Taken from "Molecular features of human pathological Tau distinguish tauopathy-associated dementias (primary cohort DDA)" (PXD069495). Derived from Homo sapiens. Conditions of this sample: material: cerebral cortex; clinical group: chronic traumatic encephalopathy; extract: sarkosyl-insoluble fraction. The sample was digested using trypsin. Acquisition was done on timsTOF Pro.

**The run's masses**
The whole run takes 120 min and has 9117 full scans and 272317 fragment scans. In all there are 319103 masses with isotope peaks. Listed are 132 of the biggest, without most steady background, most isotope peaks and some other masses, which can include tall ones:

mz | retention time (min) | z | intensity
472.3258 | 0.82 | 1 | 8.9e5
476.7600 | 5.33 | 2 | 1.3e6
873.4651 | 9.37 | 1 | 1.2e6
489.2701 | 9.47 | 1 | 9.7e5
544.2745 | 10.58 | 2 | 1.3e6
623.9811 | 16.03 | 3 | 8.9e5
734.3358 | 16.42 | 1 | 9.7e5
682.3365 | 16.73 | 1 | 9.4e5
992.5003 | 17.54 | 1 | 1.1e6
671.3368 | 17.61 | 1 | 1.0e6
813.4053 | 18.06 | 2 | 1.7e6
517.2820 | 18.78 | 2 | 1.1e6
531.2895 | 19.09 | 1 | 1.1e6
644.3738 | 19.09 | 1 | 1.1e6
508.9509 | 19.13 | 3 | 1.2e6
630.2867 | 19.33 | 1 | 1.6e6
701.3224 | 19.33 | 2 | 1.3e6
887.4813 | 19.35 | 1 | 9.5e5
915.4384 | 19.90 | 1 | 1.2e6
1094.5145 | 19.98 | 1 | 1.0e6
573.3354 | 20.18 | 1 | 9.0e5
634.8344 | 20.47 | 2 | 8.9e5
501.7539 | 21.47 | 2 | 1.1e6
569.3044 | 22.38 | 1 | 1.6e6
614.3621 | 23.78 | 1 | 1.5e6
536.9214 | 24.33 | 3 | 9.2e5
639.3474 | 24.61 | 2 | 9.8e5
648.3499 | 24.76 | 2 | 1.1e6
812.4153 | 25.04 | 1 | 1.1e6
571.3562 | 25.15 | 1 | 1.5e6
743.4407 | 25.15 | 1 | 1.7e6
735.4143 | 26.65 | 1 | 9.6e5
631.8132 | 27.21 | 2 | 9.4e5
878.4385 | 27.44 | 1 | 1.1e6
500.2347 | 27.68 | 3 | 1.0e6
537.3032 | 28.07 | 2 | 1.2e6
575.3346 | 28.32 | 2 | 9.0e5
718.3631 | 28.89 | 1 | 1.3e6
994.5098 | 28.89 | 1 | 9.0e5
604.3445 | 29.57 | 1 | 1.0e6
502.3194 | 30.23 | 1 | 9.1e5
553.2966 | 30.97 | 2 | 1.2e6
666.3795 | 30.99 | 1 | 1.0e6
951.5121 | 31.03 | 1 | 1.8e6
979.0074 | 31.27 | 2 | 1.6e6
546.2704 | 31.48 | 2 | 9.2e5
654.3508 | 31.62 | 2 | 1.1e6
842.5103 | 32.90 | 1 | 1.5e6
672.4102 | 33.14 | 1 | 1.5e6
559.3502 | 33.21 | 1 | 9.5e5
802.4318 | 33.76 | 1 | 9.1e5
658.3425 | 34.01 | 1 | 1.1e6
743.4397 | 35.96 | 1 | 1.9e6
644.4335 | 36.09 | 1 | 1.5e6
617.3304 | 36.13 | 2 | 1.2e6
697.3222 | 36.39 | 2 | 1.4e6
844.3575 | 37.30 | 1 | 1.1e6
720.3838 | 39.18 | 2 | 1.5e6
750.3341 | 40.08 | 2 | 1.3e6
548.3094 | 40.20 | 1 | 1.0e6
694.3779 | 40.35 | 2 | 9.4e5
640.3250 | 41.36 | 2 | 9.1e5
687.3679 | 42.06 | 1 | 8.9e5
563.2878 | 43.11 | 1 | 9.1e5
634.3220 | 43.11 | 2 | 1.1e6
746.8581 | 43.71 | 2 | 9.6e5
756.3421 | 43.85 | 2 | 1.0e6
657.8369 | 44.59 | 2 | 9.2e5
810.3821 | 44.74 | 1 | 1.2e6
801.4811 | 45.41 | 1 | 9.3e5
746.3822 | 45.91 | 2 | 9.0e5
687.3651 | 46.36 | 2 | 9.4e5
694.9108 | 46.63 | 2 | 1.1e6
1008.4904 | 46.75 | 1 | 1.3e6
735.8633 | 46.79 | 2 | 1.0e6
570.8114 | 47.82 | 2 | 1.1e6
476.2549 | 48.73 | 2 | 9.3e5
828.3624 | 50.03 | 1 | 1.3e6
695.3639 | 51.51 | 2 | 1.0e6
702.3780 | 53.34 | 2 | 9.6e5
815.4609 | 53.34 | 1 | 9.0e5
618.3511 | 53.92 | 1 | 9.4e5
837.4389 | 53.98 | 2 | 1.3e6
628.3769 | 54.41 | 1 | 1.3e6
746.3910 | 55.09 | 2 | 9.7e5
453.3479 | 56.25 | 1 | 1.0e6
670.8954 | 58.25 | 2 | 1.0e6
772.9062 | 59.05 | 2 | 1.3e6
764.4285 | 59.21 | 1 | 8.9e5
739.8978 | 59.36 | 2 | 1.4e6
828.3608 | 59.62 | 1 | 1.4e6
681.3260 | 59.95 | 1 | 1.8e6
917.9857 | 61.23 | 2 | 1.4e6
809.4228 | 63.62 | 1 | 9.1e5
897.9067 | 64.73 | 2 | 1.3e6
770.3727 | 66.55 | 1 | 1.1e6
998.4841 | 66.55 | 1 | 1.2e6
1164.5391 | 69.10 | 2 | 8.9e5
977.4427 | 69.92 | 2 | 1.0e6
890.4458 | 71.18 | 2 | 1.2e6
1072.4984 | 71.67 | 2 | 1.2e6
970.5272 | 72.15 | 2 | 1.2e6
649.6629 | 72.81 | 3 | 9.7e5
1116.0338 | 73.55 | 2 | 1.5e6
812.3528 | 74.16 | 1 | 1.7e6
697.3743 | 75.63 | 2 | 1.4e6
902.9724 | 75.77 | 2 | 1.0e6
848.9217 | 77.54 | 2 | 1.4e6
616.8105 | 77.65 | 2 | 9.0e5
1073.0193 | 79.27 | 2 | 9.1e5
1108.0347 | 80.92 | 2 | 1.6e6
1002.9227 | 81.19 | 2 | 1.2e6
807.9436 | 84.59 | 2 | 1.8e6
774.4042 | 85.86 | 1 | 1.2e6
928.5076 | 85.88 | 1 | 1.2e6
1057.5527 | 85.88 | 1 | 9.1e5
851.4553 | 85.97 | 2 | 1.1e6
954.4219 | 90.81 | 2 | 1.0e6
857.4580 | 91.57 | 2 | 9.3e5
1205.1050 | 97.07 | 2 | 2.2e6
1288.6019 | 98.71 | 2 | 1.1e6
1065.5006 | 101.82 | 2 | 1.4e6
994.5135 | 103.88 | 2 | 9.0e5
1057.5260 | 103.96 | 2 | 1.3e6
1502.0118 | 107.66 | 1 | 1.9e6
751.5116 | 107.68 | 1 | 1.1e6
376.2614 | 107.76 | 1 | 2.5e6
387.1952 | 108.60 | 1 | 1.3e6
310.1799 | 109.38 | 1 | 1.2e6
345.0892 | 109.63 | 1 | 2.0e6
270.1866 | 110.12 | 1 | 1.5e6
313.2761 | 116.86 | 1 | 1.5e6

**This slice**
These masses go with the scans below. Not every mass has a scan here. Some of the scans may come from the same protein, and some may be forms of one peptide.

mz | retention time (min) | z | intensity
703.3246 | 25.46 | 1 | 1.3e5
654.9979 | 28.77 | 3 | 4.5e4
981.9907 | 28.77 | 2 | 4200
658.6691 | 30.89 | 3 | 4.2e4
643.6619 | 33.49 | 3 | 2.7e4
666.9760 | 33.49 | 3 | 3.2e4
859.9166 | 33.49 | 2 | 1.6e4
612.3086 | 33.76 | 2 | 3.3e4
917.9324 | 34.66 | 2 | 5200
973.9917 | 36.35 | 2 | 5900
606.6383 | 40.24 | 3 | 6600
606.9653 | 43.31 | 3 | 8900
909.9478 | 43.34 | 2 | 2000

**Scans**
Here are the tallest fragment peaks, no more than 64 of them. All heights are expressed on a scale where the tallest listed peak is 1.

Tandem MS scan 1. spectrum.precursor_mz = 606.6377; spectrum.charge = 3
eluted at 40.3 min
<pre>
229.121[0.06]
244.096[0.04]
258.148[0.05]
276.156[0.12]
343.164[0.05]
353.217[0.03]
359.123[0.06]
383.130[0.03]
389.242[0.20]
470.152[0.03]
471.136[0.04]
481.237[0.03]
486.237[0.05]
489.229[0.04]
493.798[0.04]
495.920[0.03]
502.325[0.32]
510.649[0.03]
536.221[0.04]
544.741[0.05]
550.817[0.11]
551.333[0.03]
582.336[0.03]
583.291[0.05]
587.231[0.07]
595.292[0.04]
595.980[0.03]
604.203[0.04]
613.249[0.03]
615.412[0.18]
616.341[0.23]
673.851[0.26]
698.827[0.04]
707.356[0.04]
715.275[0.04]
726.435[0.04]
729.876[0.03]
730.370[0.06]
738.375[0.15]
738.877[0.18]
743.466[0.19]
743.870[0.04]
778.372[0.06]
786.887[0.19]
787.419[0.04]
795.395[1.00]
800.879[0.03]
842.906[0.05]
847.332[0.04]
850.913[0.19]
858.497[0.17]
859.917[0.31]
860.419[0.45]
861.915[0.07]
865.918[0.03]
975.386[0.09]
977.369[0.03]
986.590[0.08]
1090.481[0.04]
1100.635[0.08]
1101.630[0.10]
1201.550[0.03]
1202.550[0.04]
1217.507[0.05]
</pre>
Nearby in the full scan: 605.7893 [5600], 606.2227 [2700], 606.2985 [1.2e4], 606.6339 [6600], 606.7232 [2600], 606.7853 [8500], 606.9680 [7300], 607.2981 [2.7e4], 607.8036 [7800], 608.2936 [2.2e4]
Candidate peptides: {"VENEDMNKDQILLEK": "firm"}
Source protein: Septin-2 (SEPTIN2, Q15019)
Assigned peaks: b2 at 229.121; y2-H2O at 258.148; y2 at 276.156; b3 at 343.164; int NED at 359.123; y3 at 389.242; y8++ at 493.798; y4 at 502.325; y9++ at 550.817; b5 at 587.231; y5 at 615.412; y10++ at 616.341; y11++ at 673.851; y6-NH3 at 726.435; y12++ at 738.375; y12++ isotope at 738.877; y6 at 743.466; y13-NH3++ at 786.887; y13++ at 795.395; y14-H2O++ at 850.913; y7 at 858.497; y14++ at 859.917; y14++ isotope at 860.419; y8 at 986.590; y9 at 1100.635; y9 isotope at 1101.630

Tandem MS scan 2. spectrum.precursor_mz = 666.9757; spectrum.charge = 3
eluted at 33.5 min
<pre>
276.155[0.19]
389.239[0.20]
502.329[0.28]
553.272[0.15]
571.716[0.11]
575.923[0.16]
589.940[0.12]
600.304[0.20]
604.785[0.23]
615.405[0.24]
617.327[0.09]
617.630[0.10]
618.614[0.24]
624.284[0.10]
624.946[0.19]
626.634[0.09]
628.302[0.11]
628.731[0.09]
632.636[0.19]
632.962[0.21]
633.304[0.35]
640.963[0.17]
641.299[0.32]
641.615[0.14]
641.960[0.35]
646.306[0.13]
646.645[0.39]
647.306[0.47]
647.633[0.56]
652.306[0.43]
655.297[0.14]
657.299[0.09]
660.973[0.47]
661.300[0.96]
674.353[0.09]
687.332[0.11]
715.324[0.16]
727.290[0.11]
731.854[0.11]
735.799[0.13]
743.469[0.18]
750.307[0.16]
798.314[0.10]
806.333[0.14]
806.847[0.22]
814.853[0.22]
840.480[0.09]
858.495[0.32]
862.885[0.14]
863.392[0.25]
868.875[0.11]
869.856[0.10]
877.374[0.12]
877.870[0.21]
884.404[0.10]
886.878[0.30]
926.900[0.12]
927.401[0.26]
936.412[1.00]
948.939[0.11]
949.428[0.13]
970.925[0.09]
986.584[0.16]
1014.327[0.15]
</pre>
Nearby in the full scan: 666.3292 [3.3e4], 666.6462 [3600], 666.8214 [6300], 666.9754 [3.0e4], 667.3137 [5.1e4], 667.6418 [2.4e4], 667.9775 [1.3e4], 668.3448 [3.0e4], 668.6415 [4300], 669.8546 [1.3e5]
Candidate peptides: no peptide assigned

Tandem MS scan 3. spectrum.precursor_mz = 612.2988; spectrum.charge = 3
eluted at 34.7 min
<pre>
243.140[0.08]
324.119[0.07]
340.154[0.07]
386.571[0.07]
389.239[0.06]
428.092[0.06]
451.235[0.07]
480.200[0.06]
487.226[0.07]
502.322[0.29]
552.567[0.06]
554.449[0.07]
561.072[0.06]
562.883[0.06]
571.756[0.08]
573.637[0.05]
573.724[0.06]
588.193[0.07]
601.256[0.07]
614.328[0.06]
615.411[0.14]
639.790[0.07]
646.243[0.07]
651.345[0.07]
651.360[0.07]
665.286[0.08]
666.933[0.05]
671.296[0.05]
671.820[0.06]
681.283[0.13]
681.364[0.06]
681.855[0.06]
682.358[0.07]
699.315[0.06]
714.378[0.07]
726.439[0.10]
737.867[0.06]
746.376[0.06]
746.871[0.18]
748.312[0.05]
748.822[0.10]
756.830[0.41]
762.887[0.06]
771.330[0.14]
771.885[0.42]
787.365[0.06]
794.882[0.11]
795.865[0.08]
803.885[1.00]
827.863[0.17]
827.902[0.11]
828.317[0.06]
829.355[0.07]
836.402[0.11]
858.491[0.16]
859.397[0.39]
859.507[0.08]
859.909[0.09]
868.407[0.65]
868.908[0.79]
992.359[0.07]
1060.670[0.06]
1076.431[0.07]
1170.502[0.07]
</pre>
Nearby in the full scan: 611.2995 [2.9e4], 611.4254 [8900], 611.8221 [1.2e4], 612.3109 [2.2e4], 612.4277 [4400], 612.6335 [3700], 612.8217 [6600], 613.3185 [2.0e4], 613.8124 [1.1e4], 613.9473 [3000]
Compared with scan 1, the neutral mass is about 16.98 Da heavier. The peaks in common include that scan's y3, y4, y5 and y7. Shifted by that mass, divided by the ion's charge: that scan's y13++ to 803.885, y14++ to 868.407.
Candidate peptides: {"VEN(+0.98)EDM(+15.99)NKDQILLEK": "fair", "VENEDM(+15.99)N(+0.98)KDQILLEK": "speculative"}
Source protein: Septin-2 (SEPTIN2, Q15019)
Assigned peaks (first sequence): y3 at 389.239; b8-H2O++ at 480.200; y4 at 502.322; y5 at 615.411; y11++ at 681.855; y11++ isotope at 682.358; y6-NH3 at 726.439; y12-NH3++ at 737.867; y12++ at 746.376; y13-CH4SO++ at 771.885; y13-H2O++ at 794.882; y13++ at 803.885; y14-CH4SO++ at 836.402; y7 at 858.491; y14-H2O++ at 859.397; y14++ at 868.407; y14++ isotope at 868.908

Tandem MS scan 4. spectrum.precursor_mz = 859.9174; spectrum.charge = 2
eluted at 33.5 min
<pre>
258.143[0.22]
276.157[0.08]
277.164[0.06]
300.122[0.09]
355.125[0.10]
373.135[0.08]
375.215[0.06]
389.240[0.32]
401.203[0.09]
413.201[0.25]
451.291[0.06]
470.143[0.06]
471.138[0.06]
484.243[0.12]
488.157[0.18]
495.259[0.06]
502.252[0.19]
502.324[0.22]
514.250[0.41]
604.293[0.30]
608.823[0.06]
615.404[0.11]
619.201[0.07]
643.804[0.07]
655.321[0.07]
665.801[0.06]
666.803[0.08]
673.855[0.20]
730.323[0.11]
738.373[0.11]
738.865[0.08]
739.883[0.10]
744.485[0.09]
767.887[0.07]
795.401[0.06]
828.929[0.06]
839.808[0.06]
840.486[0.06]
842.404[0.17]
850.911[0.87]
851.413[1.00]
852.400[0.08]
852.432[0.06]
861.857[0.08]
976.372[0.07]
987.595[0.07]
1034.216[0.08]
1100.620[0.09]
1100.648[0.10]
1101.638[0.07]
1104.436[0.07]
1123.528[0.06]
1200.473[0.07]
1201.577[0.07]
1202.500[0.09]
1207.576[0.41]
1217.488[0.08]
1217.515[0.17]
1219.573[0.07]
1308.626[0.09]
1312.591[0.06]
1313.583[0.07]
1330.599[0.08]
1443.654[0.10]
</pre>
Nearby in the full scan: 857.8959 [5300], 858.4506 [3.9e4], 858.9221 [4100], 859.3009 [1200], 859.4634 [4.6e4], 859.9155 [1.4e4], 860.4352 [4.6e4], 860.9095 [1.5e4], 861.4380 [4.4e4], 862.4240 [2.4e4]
Compared with scan 1, the neutral mass is about 99.07 Da lighter. Shared peaks include that scan's y2, y3, y4, y5, y9, y11++, y12++ and y13++. Shifted by that mass: that scan's b5 to 488.157 (b4 here).
Candidate peptides: {"ENEDMNKDQILLEK": "firm"}
Source protein: Septin-2 (SEPTIN2, Q15019)
Assigned peaks: y2-H2O at 258.143; y2 at 276.157; b3-H2O at 355.125; b3 at 373.135; y3 at 389.240; b4-H2O at 470.143; b4-NH3 at 471.138; b4 at 488.157; y4 at 502.324; y5 at 615.404; b5 at 619.201; b11++ at 665.801; y11++ at 673.855; y12++ at 738.373; y13++ at 795.401; y7-H2O at 840.486; parent-H2O++ at 850.911; parent-NH3++ at 851.413; b8 at 976.372; y9 at 1100.620; b9 at 1104.436; b10-NH3 at 1200.473; b10 at 1217.515; b11-H2O at 1312.591; b11-NH3 at 1313.583; b11 at 1330.599; b12 at 1443.654

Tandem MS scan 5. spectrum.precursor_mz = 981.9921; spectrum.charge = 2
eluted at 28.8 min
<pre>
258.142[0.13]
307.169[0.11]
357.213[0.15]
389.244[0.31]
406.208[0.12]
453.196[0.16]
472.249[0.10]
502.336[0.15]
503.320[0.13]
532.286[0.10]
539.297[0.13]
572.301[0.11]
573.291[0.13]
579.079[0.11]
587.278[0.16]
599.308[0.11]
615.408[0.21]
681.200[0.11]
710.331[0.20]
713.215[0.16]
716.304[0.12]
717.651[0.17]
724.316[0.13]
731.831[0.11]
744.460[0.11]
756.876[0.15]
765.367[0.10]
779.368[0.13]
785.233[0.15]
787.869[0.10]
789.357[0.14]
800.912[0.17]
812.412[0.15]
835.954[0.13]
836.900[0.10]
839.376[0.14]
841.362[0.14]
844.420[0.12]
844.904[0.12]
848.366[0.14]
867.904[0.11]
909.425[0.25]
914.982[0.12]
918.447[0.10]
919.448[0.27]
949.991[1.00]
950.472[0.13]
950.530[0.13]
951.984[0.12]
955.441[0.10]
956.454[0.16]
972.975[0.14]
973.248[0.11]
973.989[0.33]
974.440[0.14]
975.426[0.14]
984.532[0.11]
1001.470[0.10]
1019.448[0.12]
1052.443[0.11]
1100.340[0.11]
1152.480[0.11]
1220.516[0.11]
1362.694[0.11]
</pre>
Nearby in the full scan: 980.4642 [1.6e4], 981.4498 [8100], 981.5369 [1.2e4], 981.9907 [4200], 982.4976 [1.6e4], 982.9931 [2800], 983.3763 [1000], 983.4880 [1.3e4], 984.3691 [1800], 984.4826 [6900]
Against scan 4, the neutral mass is about 244.15 Da heavier. The peaks in common include that scan's y3 and y5. Moved by the same mass, divided by the ion's charge: that scan's b8 to 1220.516 (b10 here), b11++ to 787.869 (b13++ here).
Candidate peptides: {"KVEN(+0.98)EDM(+15.99)NKDQILLEK": "good"}
Source protein: Septin-2 (SEPTIN2, Q15019)
Assigned peaks: y2-H2O at 258.142; b3 at 357.213; y3 at 389.244; b4 at 472.249; y5 at 615.408; b6 at 716.304; b13-NH3++ at 779.368; b13++ at 787.869; b14++ at 844.420; y15-NH3++ at 909.425; parent-CH4SO++ at 949.991; parent-H2O++ at 972.975; b10 at 1220.516; y11 at 1362.694

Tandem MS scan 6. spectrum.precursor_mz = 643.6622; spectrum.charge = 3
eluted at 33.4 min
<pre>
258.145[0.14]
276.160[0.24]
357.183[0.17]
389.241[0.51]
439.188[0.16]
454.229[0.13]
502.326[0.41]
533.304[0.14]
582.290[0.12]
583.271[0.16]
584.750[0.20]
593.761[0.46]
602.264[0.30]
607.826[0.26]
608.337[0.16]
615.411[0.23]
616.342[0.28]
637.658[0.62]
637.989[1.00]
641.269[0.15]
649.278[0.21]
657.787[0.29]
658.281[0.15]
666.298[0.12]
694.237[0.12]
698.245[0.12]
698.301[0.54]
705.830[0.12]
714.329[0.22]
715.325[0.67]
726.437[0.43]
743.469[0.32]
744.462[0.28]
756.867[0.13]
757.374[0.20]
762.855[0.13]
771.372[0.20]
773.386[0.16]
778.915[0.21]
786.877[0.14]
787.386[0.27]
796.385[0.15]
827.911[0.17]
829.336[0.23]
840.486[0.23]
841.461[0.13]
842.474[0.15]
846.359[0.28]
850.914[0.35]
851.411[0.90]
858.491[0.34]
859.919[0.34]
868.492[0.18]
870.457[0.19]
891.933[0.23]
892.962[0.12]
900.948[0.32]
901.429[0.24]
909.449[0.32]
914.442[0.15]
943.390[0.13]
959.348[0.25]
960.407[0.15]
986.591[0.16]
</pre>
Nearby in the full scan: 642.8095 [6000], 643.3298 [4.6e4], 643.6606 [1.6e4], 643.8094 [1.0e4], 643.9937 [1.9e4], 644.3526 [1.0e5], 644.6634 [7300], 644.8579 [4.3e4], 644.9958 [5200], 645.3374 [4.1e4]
Candidate peptides: unidentified

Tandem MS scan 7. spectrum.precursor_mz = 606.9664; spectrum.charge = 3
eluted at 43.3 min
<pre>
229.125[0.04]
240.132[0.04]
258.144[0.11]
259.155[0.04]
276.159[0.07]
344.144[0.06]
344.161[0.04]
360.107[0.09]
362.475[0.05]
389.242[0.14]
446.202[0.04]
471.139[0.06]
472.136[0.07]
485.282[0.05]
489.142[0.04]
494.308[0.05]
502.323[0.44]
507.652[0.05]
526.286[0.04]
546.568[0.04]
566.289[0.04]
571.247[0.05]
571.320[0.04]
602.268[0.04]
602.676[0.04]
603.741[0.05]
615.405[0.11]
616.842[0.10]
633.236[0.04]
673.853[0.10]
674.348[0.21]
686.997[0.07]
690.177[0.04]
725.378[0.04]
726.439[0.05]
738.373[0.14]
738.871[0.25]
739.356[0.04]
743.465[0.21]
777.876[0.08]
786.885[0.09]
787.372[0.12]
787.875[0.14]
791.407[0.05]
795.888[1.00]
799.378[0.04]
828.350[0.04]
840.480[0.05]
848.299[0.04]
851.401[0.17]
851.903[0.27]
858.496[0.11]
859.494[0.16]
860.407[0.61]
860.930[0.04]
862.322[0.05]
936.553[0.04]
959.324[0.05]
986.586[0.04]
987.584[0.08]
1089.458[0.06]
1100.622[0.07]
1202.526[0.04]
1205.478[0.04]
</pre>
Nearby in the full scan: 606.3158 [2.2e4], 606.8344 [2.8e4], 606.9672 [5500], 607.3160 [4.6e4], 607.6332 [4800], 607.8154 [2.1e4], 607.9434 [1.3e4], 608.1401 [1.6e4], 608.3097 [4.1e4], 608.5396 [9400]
Against scan 1, the neutral mass is about 0.99 Da heavier. Shared peaks include scan 1's y4, y5, y6, y7, y8, y9, y11++ and y12++. Moved by the same mass, divided by the ion's charge: scan 1's b3 to 344.144, y13++ to 795.888, y14++ to 860.407.
Candidate peptides: {"VEN(+0.98)EDMNKDQILLEK": "good", "VENEDMN(+0.98)KDQILLEK": "speculative"}
Source protein: Septin-2 (SEPTIN2, Q15019)
Assigned peaks (first sequence): y2-H2O at 258.144; y2 at 276.159; b3 at 344.144; y3 at 389.242; y8-NH3++ at 485.282; int EN(+0.98)ED at 489.142; y4 at 502.323; y5 at 615.405; y11++ at 673.853; y6-NH3 at 726.439; y12++ at 738.373; y12++ isotope at 738.871; y6 at 743.465; y13-H2O++ at 786.885; y13-NH3++ at 787.372; y13-NH3++ isotope at 787.875; y13++ at 795.888; y7-H2O at 840.480; y14-H2O++ at 851.401; y14-NH3++ at 851.903; y7 at 858.496; y14++ at 860.407; y8 at 986.586; y9 at 1100.622

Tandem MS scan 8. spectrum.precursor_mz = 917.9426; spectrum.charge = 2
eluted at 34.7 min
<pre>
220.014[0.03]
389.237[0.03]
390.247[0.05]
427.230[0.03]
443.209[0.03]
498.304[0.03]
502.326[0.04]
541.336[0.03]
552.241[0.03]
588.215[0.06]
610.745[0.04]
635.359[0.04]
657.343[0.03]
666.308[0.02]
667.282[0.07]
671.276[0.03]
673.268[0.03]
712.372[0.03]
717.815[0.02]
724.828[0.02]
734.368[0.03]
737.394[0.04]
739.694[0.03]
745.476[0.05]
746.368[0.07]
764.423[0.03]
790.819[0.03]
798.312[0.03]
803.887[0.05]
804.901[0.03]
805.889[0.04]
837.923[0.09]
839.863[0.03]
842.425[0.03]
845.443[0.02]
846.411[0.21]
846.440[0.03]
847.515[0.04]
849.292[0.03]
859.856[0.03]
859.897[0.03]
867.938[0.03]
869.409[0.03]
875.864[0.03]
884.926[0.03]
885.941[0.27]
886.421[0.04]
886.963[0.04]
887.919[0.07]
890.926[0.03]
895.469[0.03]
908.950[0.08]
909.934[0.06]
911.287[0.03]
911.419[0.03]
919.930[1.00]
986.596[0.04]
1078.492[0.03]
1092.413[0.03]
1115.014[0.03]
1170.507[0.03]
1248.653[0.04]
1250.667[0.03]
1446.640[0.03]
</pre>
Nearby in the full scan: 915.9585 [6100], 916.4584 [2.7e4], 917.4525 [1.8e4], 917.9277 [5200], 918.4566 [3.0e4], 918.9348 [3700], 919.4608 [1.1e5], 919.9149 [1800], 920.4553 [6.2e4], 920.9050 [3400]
Candidate peptides: {"VEN(+0.98)EDM(+15.99)NKDQILLEK": "tentative", "VENEDM(+15.99)N(+0.98)KDQILLEK": "speculative"}
Source protein: Septin-2 (SEPTIN2, Q15019), if the peptide is right
Assigned peaks (first sequence): y3 at 389.237; y4 at 502.326; b5 at 588.215; b10++ at 610.745; b11++ at 667.282; y12++ at 746.368; y13++ at 803.887; b7 at 849.292; y14-NH3++ at 859.897; parent-CH4SO++ at 885.941; parent-H2O++ at 908.950; y8 at 986.596; b9 at 1092.413; b12 at 1446.640

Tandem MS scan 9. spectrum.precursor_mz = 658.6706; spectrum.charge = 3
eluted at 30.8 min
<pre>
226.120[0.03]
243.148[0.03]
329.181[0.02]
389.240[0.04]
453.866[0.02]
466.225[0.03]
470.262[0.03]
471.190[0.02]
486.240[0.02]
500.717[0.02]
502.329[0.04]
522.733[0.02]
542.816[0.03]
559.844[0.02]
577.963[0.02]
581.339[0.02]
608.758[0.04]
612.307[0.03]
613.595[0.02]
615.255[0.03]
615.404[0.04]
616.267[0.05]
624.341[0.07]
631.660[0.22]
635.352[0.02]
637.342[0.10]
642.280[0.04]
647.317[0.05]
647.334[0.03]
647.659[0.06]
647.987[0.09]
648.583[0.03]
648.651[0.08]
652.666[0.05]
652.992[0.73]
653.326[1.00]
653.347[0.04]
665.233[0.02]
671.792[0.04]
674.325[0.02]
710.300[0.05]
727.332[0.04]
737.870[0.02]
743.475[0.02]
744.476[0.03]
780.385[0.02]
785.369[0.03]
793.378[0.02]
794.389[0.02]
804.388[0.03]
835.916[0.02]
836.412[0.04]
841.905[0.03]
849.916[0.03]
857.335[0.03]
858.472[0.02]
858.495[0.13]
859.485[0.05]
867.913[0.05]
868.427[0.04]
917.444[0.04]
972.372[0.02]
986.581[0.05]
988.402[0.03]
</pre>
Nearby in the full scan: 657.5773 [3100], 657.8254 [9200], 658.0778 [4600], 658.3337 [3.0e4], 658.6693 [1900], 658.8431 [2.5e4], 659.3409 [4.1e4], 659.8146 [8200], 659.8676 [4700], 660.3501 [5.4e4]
Candidate peptides: {"(+27.99)-KVENEDMNKDQILLEK": "speculative"}
Source protein: Septin-2 (SEPTIN2, Q15019), if the peptide is right
Assigned peaks: y4-NH3++ at 243.148; y3 at 389.240; int DQIL at 470.262; y4 at 502.329; y5 at 615.404; b10++ at 616.267; parent-H2O+++ at 652.666; parent-NH3+++ at 652.992; parent-NH3+++ isotope at 653.326; b11-NH3++ at 671.792; y6 at 743.475; b13++ at 793.378; b14++ at 849.916; b7-NH3 at 857.335; y7 at 858.495; y8 at 986.581; b8 at 988.402

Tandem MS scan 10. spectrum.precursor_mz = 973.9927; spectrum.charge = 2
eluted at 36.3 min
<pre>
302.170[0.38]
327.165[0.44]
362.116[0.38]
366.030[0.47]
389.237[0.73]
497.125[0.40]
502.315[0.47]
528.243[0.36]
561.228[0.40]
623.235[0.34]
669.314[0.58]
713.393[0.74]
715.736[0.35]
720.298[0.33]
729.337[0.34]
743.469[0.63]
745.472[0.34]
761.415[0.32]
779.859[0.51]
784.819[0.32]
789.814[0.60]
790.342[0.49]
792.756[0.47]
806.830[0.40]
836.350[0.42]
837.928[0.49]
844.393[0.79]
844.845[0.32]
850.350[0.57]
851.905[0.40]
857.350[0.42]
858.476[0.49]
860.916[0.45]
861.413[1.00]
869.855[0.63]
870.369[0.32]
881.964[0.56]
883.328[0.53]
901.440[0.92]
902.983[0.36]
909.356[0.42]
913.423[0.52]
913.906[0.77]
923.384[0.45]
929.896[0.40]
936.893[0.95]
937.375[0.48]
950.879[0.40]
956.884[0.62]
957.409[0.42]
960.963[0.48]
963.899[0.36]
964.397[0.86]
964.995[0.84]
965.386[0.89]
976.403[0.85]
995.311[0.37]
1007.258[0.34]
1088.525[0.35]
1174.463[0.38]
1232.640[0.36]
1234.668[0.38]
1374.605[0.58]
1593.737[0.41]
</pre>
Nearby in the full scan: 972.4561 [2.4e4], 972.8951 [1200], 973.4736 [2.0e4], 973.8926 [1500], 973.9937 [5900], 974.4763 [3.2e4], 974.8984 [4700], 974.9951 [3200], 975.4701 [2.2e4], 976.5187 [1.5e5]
Candidate peptides: unidentified

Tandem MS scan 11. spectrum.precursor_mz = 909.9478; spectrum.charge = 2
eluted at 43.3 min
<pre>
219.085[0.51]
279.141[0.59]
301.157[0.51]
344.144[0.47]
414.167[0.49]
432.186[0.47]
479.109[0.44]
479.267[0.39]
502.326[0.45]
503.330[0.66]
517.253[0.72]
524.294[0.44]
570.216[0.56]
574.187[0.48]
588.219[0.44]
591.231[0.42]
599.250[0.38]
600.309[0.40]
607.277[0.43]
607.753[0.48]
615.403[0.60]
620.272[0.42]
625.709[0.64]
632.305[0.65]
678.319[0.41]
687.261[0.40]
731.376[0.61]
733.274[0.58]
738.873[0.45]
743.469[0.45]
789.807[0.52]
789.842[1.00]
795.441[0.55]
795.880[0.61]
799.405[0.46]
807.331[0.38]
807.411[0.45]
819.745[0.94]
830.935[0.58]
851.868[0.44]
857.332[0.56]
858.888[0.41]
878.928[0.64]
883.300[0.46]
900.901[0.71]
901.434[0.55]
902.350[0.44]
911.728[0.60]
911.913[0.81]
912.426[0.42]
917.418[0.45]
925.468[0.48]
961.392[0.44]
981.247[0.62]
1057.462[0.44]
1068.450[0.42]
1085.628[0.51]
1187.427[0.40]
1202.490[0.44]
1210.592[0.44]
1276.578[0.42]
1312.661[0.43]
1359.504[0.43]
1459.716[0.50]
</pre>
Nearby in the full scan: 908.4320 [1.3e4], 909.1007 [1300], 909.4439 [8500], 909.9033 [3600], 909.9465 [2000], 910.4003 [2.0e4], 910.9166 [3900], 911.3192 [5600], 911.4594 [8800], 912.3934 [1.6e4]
The same neutral mass as scan 7, at another charge and at about the same time. Recurring here: that scan's b3, y4, y5, y6 and y13++.
Candidate peptides: {"VEN(+0.98)EDMNKDQILLEK": "tentative"}
Source protein: Septin-2 (SEPTIN2, Q15019), if the peptide is right
Assigned peaks: b3 at 344.144; y4 at 502.326; b5 at 588.219; y5 at 615.403; y6 at 743.469; y13++ at 795.880; parent-NH3++ at 901.434; b8 at 961.392

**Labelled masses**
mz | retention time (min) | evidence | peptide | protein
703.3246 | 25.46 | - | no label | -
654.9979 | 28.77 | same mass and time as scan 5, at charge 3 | KVEN(+0.98)EDM(+15.99)NKDQILLEK | SEPTIN2
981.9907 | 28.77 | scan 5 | KVEN(+0.98)EDM(+15.99)NKDQILLEK | SEPTIN2
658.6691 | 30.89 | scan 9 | (+27.99)-KVENEDMNKDQILLEK (only a guess) | SEPTIN2, if the peptide is right
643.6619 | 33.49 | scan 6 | no label | -
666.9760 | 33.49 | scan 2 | no label | -
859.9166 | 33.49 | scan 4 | ENEDMNKDQILLEK | SEPTIN2
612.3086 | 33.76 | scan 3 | VEN(+0.98)EDM(+15.99)NKDQILLEK (site uncertain) | SEPTIN2
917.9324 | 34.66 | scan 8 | VEN(+0.98)EDM(+15.99)NKDQILLEK (only a guess) | SEPTIN2, if the peptide is right
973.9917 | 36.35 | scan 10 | no label | -
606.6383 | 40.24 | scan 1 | VENEDMNKDQILLEK | SEPTIN2
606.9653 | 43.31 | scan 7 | VEN(+0.98)EDMNKDQILLEK (site uncertain) | SEPTIN2
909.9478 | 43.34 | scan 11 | VEN(+0.98)EDMNKDQILLEK (uncertain) | SEPTIN2, if the peptide is right

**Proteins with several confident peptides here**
- Scans 1, 3, 4, 5 and 7: 3 peptides of Septin-2 (SEPTIN2, Q15019). These scans cover residues 310-325 of its 361 residues. Scans 8, 9 and 11 may belong here too.